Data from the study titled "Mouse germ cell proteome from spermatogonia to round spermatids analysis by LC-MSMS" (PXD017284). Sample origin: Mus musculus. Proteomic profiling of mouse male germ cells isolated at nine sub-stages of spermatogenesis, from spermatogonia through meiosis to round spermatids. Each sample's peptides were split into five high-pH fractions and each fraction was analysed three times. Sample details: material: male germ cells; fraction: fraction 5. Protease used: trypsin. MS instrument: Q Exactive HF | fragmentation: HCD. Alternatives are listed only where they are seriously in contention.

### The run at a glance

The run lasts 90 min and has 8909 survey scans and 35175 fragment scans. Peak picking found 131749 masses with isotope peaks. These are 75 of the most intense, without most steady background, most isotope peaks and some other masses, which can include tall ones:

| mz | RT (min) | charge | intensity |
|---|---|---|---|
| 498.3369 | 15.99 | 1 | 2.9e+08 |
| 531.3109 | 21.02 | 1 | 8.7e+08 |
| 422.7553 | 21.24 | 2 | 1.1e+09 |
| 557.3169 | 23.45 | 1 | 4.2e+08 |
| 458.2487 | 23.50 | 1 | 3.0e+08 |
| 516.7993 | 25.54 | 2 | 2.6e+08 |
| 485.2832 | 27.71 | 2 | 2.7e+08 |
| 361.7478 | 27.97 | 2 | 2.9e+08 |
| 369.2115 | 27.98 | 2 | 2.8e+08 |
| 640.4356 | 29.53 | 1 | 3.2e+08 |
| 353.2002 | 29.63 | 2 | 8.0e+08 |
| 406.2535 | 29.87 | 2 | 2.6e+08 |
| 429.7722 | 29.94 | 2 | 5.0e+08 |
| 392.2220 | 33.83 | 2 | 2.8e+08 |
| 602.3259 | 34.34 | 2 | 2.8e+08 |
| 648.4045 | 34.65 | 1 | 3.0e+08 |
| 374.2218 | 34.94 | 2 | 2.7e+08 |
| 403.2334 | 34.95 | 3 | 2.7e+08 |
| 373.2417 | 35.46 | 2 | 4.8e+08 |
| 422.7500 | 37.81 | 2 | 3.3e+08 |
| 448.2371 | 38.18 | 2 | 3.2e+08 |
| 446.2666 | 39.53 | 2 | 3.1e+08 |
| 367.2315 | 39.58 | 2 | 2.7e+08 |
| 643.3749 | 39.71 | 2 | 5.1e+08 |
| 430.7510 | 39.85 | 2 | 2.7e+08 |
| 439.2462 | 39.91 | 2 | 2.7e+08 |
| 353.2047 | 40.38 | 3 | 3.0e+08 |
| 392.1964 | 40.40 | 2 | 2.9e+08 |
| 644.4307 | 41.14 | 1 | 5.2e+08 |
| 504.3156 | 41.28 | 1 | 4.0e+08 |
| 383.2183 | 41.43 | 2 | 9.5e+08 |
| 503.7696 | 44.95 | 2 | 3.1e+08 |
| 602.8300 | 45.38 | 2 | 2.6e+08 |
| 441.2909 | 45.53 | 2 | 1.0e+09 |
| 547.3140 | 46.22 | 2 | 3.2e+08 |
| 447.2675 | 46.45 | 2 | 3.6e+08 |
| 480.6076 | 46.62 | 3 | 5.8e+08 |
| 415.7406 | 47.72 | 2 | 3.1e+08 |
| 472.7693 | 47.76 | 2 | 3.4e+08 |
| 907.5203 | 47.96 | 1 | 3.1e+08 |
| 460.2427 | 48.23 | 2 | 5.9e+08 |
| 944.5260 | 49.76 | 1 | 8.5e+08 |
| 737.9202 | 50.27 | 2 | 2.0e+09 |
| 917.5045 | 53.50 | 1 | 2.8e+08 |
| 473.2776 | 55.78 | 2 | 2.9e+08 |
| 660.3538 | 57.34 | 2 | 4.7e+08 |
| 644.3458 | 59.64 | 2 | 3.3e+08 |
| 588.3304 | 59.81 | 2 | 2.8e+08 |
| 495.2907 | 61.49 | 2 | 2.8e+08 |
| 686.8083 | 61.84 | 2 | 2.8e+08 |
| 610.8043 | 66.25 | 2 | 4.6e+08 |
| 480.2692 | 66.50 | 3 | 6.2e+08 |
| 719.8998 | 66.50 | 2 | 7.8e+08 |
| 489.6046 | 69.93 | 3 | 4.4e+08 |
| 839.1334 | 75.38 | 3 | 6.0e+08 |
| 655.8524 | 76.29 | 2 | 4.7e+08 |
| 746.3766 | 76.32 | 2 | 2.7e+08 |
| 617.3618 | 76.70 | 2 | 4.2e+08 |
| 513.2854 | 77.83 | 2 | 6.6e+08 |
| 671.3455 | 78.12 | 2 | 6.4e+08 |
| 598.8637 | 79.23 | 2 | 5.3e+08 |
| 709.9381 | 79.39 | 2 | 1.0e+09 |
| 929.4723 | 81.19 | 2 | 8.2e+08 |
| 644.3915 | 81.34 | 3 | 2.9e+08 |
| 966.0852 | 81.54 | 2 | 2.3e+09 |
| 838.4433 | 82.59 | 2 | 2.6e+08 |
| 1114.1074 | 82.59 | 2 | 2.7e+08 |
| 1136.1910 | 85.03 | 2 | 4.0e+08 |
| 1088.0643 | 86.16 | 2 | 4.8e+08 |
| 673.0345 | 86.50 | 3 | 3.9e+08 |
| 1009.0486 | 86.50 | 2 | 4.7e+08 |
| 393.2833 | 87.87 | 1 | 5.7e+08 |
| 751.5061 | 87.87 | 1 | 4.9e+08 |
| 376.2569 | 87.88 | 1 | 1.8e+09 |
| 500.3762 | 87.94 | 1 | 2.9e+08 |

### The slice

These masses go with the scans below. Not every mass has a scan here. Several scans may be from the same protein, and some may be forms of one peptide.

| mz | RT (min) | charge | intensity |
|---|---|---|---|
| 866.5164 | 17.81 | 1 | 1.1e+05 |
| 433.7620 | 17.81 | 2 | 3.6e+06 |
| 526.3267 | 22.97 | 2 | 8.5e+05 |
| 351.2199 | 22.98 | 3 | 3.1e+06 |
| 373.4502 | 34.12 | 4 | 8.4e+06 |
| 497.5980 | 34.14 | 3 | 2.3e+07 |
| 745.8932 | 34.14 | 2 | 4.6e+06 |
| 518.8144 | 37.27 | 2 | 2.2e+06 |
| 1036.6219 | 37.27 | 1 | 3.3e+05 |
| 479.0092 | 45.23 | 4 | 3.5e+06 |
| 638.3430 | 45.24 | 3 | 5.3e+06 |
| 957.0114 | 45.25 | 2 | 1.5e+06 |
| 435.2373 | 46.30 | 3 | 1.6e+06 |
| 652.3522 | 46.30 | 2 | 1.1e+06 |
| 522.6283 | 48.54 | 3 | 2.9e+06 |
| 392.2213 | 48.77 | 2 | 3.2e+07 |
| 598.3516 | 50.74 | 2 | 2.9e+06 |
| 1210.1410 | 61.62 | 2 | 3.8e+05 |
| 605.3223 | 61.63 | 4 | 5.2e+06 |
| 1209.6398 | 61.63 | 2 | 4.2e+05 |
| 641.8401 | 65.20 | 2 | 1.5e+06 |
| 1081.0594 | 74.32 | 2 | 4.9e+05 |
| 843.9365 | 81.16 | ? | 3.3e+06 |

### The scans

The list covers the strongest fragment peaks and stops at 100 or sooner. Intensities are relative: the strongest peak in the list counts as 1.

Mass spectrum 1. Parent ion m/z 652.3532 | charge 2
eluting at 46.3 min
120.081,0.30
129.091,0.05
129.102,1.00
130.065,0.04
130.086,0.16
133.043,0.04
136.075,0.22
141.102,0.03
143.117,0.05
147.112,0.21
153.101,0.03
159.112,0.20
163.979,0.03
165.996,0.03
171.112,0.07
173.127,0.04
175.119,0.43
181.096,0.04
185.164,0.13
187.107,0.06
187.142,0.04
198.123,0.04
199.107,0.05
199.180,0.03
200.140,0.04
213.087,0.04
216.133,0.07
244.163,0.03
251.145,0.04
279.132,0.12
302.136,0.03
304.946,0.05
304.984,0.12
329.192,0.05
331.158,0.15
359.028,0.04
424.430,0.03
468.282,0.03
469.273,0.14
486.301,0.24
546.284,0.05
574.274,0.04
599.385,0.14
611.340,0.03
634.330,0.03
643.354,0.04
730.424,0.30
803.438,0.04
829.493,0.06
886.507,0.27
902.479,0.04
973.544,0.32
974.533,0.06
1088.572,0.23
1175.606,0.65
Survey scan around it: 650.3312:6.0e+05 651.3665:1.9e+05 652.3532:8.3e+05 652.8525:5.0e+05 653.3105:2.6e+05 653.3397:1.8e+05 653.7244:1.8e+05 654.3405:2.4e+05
Ranked matches:
1) KSDSGVMLPTLR [99%]
Annotation: 175.119 [y1] | 198.123 [b2-H2O] | 199.107 [b2-NH3] | 216.133 [b2] | 279.132 [b6-NH3(2+)] | 331.158 [b3] | 469.273 [y4-NH3] | 486.301 [y4] | 599.385 [y5] | 730.424 [y6] | 829.493 [y7] | 886.507 [y8] | 973.544 [y9] | 1088.572 [y10] | 1175.606 [y11]

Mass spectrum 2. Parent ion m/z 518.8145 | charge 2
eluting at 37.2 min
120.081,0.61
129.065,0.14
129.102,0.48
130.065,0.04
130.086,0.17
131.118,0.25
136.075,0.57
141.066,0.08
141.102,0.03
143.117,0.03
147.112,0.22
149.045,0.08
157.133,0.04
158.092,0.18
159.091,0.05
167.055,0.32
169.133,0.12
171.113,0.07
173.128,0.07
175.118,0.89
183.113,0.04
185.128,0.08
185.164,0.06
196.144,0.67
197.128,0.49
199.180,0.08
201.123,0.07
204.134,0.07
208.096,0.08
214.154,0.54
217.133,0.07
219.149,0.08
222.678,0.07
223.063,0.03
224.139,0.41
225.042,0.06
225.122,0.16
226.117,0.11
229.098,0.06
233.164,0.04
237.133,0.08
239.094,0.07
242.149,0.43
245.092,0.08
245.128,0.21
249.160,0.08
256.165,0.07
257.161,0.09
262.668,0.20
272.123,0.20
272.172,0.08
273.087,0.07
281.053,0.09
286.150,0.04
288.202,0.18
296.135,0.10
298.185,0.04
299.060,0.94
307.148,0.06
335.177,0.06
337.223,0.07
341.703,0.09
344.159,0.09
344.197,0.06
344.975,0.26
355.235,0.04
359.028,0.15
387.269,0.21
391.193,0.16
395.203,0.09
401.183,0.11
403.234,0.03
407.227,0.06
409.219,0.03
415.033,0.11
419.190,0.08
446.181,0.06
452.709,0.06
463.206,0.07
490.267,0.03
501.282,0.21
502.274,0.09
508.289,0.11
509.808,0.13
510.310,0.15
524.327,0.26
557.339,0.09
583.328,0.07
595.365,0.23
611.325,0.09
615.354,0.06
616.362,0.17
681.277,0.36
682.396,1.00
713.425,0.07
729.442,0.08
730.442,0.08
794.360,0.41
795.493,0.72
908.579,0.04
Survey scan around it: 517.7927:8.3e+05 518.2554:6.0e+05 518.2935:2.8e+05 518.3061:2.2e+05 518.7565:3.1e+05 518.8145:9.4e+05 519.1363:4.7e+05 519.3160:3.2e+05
Ranked matches:
1) QLISAHVLR [99%]
Annotation: 158.092 [y1-NH3] | 175.118 [y1] | 214.154 [a2] | 224.139 [b2-H2O] | 225.122 [b2-NH3] | 242.149 [b2] | 262.668 [y4(2+)] | 288.202 [y2] | 296.135 [internal SAH] | 298.185 [y5(2+)] | 337.223 [b3-H2O] | 341.703 [y6(2+)] | 355.235 [b3] | 387.269 [y3] | 395.203 [internal SAHV] | 409.219 [internal ISAH] | 509.808 [p-H2O(2+)] | 510.310 [p-H2O(2+) 13C] | 524.327 [y4] | 595.365 [y5] | 682.396 [y6]

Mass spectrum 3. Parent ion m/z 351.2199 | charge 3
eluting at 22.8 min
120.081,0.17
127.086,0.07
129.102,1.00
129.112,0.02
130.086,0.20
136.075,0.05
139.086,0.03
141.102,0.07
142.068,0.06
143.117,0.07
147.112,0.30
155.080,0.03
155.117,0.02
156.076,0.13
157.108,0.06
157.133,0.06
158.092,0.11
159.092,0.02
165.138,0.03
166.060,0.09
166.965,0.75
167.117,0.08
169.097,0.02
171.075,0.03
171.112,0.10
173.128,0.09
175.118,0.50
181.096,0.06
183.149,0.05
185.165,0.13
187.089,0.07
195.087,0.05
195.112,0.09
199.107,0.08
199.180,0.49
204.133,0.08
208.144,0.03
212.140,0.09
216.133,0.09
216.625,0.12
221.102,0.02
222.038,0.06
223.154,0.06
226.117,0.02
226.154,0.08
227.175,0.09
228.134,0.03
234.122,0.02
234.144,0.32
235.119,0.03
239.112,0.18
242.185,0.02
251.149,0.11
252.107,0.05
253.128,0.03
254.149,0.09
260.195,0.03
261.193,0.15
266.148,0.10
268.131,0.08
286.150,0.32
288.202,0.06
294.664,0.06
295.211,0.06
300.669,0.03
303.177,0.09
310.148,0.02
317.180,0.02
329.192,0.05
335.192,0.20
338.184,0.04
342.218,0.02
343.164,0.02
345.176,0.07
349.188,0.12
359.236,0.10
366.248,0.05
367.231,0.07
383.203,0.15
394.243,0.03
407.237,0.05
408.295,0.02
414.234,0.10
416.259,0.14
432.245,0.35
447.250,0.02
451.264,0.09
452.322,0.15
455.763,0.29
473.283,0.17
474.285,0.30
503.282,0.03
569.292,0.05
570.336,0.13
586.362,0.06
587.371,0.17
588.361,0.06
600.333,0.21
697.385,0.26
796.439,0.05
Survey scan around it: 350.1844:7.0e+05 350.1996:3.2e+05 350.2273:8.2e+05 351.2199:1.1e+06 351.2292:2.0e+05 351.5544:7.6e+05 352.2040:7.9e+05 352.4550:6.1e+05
Ranked matches:
1) LIKPPAPTSK [99%]
Annotation: 129.102 [y1-H2O] | 130.086 [y1-NH3] | 147.112 [y1] | 159.092 [y3-H2O(2+)] | 199.180 [a2] | 216.133 [y2-H2O] | 216.625 [y4(2+)] | 227.175 [b2] | 234.144 [y2] | 266.148 [internal PPA] | 300.669 [y6(2+)] | 317.180 [y3-H2O] | 335.192 [y3] | 359.236 [b7(2+)] | 394.243 [internal KPPA] | 414.234 [y4-H2O] | 432.245 [y4] | 452.322 [b4] | 503.282 [y5] | 600.333 [y6] | 697.385 [y7]

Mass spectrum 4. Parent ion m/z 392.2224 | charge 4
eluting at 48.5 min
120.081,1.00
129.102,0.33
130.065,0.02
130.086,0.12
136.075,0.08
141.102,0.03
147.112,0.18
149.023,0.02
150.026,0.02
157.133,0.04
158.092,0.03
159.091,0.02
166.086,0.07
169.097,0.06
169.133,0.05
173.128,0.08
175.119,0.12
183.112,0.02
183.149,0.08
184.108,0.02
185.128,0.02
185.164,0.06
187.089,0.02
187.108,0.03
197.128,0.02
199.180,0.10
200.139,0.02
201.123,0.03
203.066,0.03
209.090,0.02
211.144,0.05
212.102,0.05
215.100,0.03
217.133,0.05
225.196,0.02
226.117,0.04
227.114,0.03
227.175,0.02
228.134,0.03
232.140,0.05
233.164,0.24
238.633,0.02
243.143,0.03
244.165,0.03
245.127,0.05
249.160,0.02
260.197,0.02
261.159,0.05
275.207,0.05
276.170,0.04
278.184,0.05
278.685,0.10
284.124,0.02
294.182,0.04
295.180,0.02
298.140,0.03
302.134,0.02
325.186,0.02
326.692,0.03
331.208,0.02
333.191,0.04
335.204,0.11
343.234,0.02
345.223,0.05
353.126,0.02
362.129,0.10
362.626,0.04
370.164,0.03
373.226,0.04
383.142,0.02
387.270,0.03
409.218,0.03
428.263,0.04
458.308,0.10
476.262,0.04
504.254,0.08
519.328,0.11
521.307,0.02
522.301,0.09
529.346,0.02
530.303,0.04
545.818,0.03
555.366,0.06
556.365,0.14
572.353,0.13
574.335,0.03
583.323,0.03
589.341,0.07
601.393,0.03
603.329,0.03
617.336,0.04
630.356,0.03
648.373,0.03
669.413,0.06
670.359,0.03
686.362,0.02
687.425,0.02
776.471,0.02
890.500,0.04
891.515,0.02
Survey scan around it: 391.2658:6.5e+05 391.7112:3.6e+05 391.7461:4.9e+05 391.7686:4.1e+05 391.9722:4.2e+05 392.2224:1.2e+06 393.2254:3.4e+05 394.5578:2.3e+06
Ranked matches:
1) FIVDSLNKEPFKK selected as M+1 [99%]
Annotation: 120.081 [Imm-F] | 129.102 [y1-H2O] | 130.086 [y1-NH3] | 147.112 [y1] | 233.164 [a2] | 261.159 [b2] | 275.207 [y2] | 284.124 [internal VDS-H2O] | 302.134 [internal VDS] | 335.204 [y8(3+)] | 373.226 [internal PFK] | 519.328 [y4] | 545.818 [y9(2+)] | 603.329 [y10(2+)] | 630.356 [y5-H2O] | 648.373 [y5] | 776.471 [y6] | 890.500 [y7]

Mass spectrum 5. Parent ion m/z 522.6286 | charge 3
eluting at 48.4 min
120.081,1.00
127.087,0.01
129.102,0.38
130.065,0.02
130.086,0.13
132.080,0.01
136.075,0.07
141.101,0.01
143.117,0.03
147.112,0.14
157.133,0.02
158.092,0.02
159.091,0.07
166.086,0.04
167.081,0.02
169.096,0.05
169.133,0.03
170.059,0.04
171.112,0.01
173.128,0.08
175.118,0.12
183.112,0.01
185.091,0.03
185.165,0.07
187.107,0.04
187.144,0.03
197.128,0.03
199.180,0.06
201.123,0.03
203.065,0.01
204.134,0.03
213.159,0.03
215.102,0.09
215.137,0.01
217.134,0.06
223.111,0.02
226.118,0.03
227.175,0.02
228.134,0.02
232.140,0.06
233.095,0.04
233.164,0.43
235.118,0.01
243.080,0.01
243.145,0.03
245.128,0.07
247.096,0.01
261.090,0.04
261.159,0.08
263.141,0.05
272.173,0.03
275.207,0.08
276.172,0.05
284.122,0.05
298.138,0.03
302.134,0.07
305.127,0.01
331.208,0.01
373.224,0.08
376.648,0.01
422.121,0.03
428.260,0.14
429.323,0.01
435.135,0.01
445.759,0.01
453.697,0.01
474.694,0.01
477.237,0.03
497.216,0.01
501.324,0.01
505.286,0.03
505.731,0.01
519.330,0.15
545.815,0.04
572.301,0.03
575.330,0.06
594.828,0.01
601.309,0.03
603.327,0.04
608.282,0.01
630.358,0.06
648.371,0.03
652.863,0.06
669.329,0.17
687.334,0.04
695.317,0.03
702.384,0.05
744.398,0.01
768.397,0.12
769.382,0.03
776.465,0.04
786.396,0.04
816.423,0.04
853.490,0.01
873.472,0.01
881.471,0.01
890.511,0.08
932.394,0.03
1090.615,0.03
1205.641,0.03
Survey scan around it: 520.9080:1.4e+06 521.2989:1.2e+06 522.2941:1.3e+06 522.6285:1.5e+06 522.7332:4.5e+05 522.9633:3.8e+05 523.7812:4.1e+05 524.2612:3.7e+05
Ranked matches:
1) FIVDSLNKEPFKK selected as M+1 [99%]
Annotation: 120.081 [Imm-F] | 129.102 [y1-H2O] | 130.086 [y1-NH3] | 147.112 [y1] | 173.128 [internal SL-CO] | 183.112 [internal SL-H2O] | 185.165 [internal IV-CO] | 187.107 [internal VD-CO] | 201.123 [internal SL] | 203.065 [internal DS] | 213.159 [internal IV] | 215.102 [internal VD] | 217.134 [internal PF-CO] | 228.134 [internal LN] | 233.164 [a2] | 243.145 [b2-H2O] | 245.128 [internal PF] | 261.159 [b2] | 275.207 [y2] | 276.172 [internal FK] | 284.122 [internal VDS-H2O] | 302.134 [internal VDS] | 373.224 [internal PFK] | 445.759 [y7(2+)] | 519.330 [y4] | 545.815 [y9(2+)] | 572.301 [b10(2+)] | 603.327 [y10(2+)] | 630.358 [y5-H2O] | 648.371 [y5] | 652.863 [y11(2+)] | 776.465 [y6] | 873.472 [y7-NH3] | 890.511 [y7] | 1090.615 [y9] | 1205.641 [y10]

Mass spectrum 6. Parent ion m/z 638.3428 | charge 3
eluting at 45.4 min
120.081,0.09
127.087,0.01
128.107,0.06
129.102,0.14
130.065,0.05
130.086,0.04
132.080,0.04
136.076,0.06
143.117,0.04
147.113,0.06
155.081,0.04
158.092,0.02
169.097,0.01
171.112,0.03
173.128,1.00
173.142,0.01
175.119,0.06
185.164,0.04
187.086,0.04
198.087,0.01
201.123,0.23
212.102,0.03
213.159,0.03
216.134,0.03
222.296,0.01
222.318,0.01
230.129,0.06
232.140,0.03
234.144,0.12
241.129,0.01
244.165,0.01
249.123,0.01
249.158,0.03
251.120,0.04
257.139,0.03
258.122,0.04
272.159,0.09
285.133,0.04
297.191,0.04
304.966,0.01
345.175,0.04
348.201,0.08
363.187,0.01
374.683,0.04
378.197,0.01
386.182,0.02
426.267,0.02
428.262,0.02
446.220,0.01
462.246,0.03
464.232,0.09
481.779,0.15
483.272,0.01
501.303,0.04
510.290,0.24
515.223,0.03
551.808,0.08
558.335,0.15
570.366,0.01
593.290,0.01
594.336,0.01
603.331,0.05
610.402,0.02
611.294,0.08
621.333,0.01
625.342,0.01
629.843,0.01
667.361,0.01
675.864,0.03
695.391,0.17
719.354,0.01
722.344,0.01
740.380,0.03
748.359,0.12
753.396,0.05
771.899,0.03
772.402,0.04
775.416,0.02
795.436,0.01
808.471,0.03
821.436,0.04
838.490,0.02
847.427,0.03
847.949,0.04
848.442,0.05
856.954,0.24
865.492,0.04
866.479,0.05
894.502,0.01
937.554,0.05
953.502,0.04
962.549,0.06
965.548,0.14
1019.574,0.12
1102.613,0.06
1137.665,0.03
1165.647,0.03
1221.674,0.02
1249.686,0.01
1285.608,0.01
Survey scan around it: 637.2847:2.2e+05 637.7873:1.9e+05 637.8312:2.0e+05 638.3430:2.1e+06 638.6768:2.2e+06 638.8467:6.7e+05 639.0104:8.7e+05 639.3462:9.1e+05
Ranked matches:
1) SIAVTRPNNLVHFTESK [99%]
Annotation: 120.081 [Imm-F] | 129.102 [y1-H2O] | 130.086 [y1-NH3] | 143.117 [internal AV-CO] | 147.113 [y1] | 171.112 [internal AV] | 173.128 [a2] | 185.164 [internal LV-CO] | 201.123 [b2] | 212.102 [internal PN] | 213.159 [internal LV] | 216.134 [y2-H2O] | 234.144 [y2] | 244.165 [a3] | 249.123 [internal FT] | 257.139 [internal HF-CO] | 272.159 [b3] | 285.133 [internal HF] | 345.175 [y3-H2O] | 363.187 [y3] | 374.683 [y6(2+)] | 386.182 [internal HFT] | 428.262 [internal AVTR] | 446.220 [y4-H2O] | 464.232 [y4] | 515.223 [internal HFTE] | 593.290 [y5-H2O] | 611.294 [y5] | 748.359 [y6] | 771.899 [y13(2+)] | 772.402 [y13(2+) 13C] | 821.436 [y14(2+)] | 847.427 [y7] | 847.949 [y15-H2O(2+)] | 848.442 [y15-NH3(2+)] | 856.954 [y15(2+)] | 953.502 [b9]

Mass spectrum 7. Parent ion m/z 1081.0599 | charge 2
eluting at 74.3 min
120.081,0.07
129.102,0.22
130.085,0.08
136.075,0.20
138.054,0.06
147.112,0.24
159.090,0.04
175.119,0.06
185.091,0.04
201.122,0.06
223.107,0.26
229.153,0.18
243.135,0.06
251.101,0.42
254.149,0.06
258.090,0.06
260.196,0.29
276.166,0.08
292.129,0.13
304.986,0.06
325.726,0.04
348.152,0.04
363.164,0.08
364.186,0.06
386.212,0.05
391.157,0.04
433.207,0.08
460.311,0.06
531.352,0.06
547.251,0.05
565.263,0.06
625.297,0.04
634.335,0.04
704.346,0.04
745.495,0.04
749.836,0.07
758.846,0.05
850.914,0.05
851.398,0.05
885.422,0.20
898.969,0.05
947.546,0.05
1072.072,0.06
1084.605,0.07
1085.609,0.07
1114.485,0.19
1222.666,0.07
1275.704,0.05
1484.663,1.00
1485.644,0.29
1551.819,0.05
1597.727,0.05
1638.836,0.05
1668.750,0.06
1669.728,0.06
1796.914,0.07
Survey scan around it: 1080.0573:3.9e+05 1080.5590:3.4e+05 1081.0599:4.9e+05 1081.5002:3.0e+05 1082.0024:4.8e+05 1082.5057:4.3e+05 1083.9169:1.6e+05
Ranked matches:
1) SYLSASLSEHHMATLASIIK selected as M+2 [90%]
Annotation: 129.102 [y1-H2O] | 130.085 [y1-NH3] | 136.075 [Imm-Y] | 147.112 [y1] | 223.107 [a2] | 251.101 [b2] | 260.196 [y2] | 364.186 [b3] | 433.207 [b4-H2O] | 460.311 [y4] | 531.352 [y5] | 947.546 [y9] | 1084.605 [y10] | 1085.609 [y10 13C]

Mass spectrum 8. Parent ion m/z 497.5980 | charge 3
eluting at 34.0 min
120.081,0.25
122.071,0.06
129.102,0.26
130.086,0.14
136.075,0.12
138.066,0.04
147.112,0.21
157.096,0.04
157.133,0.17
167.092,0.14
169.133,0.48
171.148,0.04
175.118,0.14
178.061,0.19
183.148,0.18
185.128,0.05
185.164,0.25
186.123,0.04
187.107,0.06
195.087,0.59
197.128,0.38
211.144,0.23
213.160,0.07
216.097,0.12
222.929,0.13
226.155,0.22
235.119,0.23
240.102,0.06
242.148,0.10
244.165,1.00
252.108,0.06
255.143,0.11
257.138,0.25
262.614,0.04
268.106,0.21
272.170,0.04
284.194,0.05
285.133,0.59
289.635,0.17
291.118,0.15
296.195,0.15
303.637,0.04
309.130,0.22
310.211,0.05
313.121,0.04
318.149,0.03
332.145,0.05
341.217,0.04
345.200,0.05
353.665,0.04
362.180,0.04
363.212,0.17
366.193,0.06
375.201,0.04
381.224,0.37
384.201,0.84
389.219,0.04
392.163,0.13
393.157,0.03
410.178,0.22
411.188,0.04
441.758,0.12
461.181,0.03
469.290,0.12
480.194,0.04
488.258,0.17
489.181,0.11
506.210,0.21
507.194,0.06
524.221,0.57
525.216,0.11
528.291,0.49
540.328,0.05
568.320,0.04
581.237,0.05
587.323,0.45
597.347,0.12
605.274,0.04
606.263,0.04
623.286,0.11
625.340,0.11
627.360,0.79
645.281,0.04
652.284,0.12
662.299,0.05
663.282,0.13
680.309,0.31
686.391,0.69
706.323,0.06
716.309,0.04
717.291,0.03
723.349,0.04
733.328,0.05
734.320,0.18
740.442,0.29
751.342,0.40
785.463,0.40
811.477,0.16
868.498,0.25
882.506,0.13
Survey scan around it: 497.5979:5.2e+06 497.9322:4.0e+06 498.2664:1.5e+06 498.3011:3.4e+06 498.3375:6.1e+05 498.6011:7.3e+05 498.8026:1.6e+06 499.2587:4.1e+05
Ranked matches:
1) GHNTNVGAIVFHPK [99%]
Annotation: 120.081 [Imm-F] | 129.102 [y1-H2O] | 130.086 [y1-NH3] | 147.112 [y1] | 157.096 [internal VG] | 157.133 [internal AI-CO] | 167.092 [a2] | 185.128 [internal AI] | 185.164 [internal IV-CO] | 195.087 [b2] | 213.160 [internal IV] | 216.097 [internal NT] | 226.155 [y2-H2O] | 235.119 [internal HP] | 242.148 [internal GAI] | 244.165 [y2] | 252.108 [internal HN] | 257.138 [internal FH-CO] | 262.614 [b5(2+)] | 284.194 [internal AIV] | 285.133 [internal FH] | 291.118 [b3-H2O] | 303.637 [b6-NH3(2+)] | 309.130 [b3] | 332.145 [b7-NH3(2+)] | 341.217 [internal VGAI] | 363.212 [y3-H2O] | 381.224 [y3] | 384.201 [internal VFH] | 392.163 [b4-H2O] | 410.178 [b4] | 506.210 [b5-H2O] | 507.194 [b5-NH3] | 524.221 [b5] | 528.291 [y4] | 605.274 [b6-H2O] | 606.263 [b6-NH3] | 623.286 [b6] | 627.360 [y5] | 662.299 [b7-H2O] | 663.282 [b7-NH3] | 680.309 [b7] | 723.349 [a8] | 733.328 [b8-H2O] | 734.320 [b8-NH3] | 740.442 [y6] | 751.342 [b8] | 811.477 [y7] | 868.498 [y8]
Probably co-isolated: LPVVVQNAR, charge 2, m/z 498.30; its peaks: 175.118 [y1] | 211.144 [b2] | 310.211 [b3] | 488.258 [y4] | 587.323 [y5] | 686.391 [y6] | 785.463 [y7]

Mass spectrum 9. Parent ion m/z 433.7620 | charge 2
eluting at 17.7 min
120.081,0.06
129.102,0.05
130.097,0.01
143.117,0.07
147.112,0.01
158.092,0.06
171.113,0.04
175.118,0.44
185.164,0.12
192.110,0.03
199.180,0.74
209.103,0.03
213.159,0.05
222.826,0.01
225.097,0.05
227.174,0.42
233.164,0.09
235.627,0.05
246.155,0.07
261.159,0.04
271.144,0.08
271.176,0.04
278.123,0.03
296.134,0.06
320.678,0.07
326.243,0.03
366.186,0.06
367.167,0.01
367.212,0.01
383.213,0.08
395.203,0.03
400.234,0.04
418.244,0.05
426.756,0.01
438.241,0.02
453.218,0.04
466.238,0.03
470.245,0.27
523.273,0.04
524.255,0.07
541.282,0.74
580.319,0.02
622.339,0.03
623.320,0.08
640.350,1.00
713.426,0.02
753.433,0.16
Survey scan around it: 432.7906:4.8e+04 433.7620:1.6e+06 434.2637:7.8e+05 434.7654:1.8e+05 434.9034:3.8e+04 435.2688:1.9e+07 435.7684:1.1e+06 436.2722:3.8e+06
Ranked matches:
1) LLVASHAR [99%]
Annotation: 143.117 [internal VA-CO] | 158.092 [y1-NH3] | 171.113 [internal VA] | 175.118 [y1] | 185.164 [internal LV-CO] | 199.180 [a2] | 209.103 [internal HA] | 213.159 [internal LV] | 225.097 [internal SH] | 227.174 [b2] | 235.627 [y4(2+)] | 246.155 [y2] | 271.144 [y5(2+)] | 278.123 [internal ASH-H2O] | 296.134 [internal ASH] | 320.678 [y6(2+)] | 326.243 [b3] | 366.186 [y3-NH3] | 383.213 [y3] | 395.203 [internal VASH] | 453.218 [y4-NH3] | 470.245 [y4] | 523.273 [y5-H2O] | 524.255 [y5-NH3] | 541.282 [y5] | 622.339 [y6-H2O] | 623.320 [y6-NH3] | 640.350 [y6] | 753.433 [y7]

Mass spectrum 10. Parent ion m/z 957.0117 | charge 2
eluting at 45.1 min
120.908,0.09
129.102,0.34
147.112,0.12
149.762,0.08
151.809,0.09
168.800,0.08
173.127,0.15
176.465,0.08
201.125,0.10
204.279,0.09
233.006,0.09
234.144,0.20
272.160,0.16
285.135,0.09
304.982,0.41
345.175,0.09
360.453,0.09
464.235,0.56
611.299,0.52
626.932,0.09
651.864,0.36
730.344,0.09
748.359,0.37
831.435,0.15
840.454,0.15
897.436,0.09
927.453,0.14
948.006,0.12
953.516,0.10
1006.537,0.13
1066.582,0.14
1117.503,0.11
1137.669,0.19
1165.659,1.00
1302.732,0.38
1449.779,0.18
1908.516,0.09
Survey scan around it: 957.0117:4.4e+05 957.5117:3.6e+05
Same neutral mass as scan 6, in a different charge state and at about the same time. Recurring here: scan 6's b2, b3, b9, y1, y2, y4, y5 and y6.
Ranked matches:
1) SIAVTRPNNLVHFTESK [99%]
Annotation: 129.102 [y1-H2O] | 147.112 [y1] | 173.127 [a2] | 201.125 [b2] | 234.144 [y2] | 272.160 [b3] | 285.135 [internal HF] | 345.175 [y3-H2O] | 464.235 [y4] | 611.299 [y5] | 651.864 [b12(2+)] | 730.344 [y6-H2O] | 748.359 [y6] | 831.435 [b15-H2O(2+)] | 840.454 [b15(2+)] | 948.006 [p-H2O(2+)] | 953.516 [b9] | 1066.582 [b10] | 1137.669 [a11] | 1165.659 [b11] | 1302.732 [b12] | 1449.779 [b13]

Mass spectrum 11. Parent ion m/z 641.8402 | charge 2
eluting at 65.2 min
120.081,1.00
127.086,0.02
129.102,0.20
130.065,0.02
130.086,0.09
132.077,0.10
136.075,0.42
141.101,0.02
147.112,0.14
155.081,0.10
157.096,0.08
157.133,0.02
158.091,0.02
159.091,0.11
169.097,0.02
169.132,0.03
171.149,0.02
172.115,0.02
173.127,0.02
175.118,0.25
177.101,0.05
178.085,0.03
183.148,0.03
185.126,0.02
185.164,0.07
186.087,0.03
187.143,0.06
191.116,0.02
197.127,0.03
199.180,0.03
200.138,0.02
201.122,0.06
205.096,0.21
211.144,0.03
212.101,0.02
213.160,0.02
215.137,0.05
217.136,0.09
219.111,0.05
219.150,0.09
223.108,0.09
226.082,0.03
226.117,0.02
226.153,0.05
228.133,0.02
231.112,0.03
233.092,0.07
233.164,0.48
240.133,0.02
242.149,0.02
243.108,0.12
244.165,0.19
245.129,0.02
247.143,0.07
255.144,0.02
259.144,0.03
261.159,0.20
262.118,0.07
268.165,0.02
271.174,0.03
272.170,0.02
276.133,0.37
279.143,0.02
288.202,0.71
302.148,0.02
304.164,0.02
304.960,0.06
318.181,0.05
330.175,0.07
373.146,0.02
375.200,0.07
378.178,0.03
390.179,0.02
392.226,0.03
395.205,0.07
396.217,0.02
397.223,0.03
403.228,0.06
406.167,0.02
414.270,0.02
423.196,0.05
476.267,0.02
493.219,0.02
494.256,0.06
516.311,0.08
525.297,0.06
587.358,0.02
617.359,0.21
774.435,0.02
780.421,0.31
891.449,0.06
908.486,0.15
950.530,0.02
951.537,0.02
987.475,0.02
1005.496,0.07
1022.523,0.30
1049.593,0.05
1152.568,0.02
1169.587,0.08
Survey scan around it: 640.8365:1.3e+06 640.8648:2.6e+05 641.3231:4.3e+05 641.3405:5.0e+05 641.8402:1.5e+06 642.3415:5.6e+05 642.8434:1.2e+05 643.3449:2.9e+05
Ranked matches:
1) IFNQYTLDLR [99%]
Annotation: 120.081 [Imm-F] | 136.075 [Imm-Y] | 158.091 [y1-NH3] | 175.118 [y1] | 187.143 [internal TL-CO] | 197.127 [internal TL-H2O] | 215.137 [internal TL] | 233.164 [a2] | 243.108 [internal NQ] | 261.159 [b2] | 262.118 [internal FN] | 271.174 [y2-NH3] | 288.202 [y2] | 375.200 [b3] | 403.228 [y3] | 516.311 [y4] | 617.359 [y5] | 780.421 [y6] | 891.449 [y7-NH3] | 908.486 [y7] | 1005.496 [y8-NH3] | 1022.523 [y8] | 1152.568 [y9-NH3] | 1169.587 [y9]

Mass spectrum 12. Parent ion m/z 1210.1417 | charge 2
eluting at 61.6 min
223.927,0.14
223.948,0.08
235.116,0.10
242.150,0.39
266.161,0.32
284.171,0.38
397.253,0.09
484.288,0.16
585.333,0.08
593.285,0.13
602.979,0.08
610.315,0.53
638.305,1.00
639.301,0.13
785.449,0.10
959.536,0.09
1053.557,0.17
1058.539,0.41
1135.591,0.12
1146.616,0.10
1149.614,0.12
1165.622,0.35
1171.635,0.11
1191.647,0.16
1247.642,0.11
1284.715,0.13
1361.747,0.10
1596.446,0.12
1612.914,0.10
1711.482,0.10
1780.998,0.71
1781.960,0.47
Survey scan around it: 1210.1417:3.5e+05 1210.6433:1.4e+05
Ranked matches:
1) GLAMQHPATQVLIGTDSITSLHK selected as M+1 [99%]
Annotation: 235.116 [internal HP] | 242.150 [b3] | 266.161 [y2-H2O] | 284.171 [y2] | 397.253 [y3] | 484.288 [y4] | 585.333 [y5] | 610.315 [a6] | 638.305 [b6] | 785.449 [y7] | 959.536 [y18(2+)] | 1058.539 [y10] | 1171.635 [y11] | 1247.642 [b12] | 1284.715 [y12] | 1612.914 [y15] | 1780.998 [y17]

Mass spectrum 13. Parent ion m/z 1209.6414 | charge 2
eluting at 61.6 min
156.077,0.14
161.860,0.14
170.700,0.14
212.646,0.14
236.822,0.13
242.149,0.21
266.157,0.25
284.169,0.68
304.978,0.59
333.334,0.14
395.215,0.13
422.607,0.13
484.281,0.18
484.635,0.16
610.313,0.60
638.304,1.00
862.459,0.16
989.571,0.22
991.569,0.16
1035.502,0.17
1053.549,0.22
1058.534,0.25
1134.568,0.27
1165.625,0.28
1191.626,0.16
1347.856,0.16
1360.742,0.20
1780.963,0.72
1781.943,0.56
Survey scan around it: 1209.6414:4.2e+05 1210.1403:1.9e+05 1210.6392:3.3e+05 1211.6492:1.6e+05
Ranked matches:
1) GLAMQHPATQVLIGTDSITSLHK [90%]
Annotation: 242.149 [b3] | 266.157 [y2-H2O] | 284.169 [y2] | 484.281 [y4] | 610.313 [a6] | 638.304 [b6] | 1035.502 [b10] | 1058.534 [y10] | 1134.568 [b11] | 1360.742 [b13] | 1780.963 [y17]

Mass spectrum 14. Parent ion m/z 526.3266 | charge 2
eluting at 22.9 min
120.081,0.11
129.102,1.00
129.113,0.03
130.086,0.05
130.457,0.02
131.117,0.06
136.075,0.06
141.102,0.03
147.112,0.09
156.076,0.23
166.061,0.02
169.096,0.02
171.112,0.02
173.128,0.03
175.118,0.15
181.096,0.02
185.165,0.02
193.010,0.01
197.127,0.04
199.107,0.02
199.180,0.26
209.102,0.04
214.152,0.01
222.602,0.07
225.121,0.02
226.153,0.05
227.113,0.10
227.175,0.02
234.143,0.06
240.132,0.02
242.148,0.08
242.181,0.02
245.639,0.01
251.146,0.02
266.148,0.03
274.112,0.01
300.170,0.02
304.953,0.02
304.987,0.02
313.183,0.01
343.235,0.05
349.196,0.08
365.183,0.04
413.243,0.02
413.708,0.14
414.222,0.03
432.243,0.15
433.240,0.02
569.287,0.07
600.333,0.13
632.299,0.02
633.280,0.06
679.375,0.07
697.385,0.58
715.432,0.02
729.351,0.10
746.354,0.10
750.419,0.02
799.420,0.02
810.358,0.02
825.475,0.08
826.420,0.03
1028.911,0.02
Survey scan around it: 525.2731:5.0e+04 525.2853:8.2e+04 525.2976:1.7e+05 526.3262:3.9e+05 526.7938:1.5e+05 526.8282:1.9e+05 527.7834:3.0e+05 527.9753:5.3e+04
Same neutral mass as scan 3, at another charge and at about the same time. Shared peaks include scan 3's b2, y1, y2, y4, y6 and y7.
Ranked matches:
1) LIKPPAPTSK [99%]
Annotation: 129.102 [y1-H2O] | 130.086 [y1-NH3] | 147.112 [y1] | 199.180 [a2] | 227.175 [b2] | 234.143 [y2] | 266.148 [internal PPA] | 349.196 [y7(2+)] | 413.243 [y8(2+)] | 432.243 [y4] | 600.333 [y6] | 679.375 [y7-H2O] | 697.385 [y7] | 825.475 [y8]

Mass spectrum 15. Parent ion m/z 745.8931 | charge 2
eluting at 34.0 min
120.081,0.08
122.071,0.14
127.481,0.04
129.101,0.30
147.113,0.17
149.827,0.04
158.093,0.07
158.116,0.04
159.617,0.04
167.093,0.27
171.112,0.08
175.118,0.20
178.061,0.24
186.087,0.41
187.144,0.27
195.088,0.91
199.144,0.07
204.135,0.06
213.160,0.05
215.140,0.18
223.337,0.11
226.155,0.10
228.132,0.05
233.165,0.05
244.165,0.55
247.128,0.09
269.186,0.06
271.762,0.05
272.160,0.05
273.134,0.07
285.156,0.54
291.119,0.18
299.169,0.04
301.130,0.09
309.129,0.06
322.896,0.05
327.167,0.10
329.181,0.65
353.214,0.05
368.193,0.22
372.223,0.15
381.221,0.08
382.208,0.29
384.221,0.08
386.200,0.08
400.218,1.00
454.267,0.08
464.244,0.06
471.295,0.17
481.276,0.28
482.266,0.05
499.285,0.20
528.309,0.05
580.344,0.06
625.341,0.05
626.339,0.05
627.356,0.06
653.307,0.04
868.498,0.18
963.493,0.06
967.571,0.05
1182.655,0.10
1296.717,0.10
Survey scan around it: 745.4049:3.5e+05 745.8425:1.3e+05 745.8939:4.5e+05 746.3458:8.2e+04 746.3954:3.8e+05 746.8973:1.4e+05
Same neutral mass as scan 8, in a different charge state and at about the same time. Recurring here: scan 8's b2, b3, y1, y2, y3, y5 and y8.
Ranked matches:
1) GHNTNVGAIVFHPK [99%]
Annotation: 120.081 [Imm-F] | 129.101 [y1-H2O] | 147.113 [y1] | 167.093 [a2] | 195.088 [b2] | 226.155 [y2-H2O] | 228.132 [internal VGA] | 244.165 [y2] | 291.119 [b3-H2O] | 309.129 [b3] | 381.221 [y3] | 627.356 [y5] | 868.498 [y8] | 963.493 [b10] | 967.571 [y9] | 1182.655 [y11] | 1296.717 [y12]

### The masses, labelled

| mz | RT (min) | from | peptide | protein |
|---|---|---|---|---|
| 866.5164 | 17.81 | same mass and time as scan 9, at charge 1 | LLVASHAR | Ubr4 |
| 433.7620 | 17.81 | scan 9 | LLVASHAR | Ubr4 |
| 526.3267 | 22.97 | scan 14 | LIKPPAPTSK | Ubr4 |
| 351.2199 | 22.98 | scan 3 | LIKPPAPTSK | Ubr4 |
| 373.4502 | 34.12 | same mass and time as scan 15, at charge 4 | GHNTNVGAIVFHPK | Prpf4 |
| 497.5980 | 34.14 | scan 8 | GHNTNVGAIVFHPK | Prpf4 |
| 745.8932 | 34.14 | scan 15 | GHNTNVGAIVFHPK | Prpf4 |
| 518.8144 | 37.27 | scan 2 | QLISAHVLR | Ubr4 |
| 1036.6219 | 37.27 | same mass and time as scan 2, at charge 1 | QLISAHVLR | Ubr4 |
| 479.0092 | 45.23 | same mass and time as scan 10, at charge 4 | SIAVTRPNNLVHFTESK | Ubr4 |
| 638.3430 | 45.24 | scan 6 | SIAVTRPNNLVHFTESK | Ubr4 |
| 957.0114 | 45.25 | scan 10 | SIAVTRPNNLVHFTESK | Ubr4 |
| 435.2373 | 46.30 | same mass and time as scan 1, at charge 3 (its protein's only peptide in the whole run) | KSDSGVMLPTLR | Dennd5b (rests on one peptide) |
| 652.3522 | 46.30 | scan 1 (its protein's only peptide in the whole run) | KSDSGVMLPTLR | Dennd5b (rests on one peptide) |
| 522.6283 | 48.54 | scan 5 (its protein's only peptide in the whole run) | FIVDSLNKEPFKK selected as M+1 | Ift81 (rests on one peptide) |
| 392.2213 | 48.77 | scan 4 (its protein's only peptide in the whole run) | FIVDSLNKEPFKK selected as M+1 | Ift81 (rests on one peptide) |
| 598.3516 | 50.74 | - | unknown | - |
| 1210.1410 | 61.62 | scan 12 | GLAMQHPATQVLIGTDSITSLHK selected as M+1 | Ubr4 |
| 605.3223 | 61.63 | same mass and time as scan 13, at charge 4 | GLAMQHPATQVLIGTDSITSLHK | Ubr4 |
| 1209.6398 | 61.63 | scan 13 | GLAMQHPATQVLIGTDSITSLHK | Ubr4 |
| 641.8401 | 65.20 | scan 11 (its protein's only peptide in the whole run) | IFNQYTLDLR | Slf2 (rests on one peptide) |
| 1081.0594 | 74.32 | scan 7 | SYLSASLSEHHMATLASIIK selected as M+2 | Ubr4 |
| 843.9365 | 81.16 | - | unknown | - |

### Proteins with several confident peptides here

- Scans 2, 3, 6, 7, 9, 10, 12, 13 and 14: 6 peptides of E3 ubiquitin-protein ligase UBR4 (Ubr4, A2AN08). These scans cover residues 672-691, 1885-1893, 2577-2593, 4020-4029, 4725-4747 and 5059-5066 of its 5180 residues.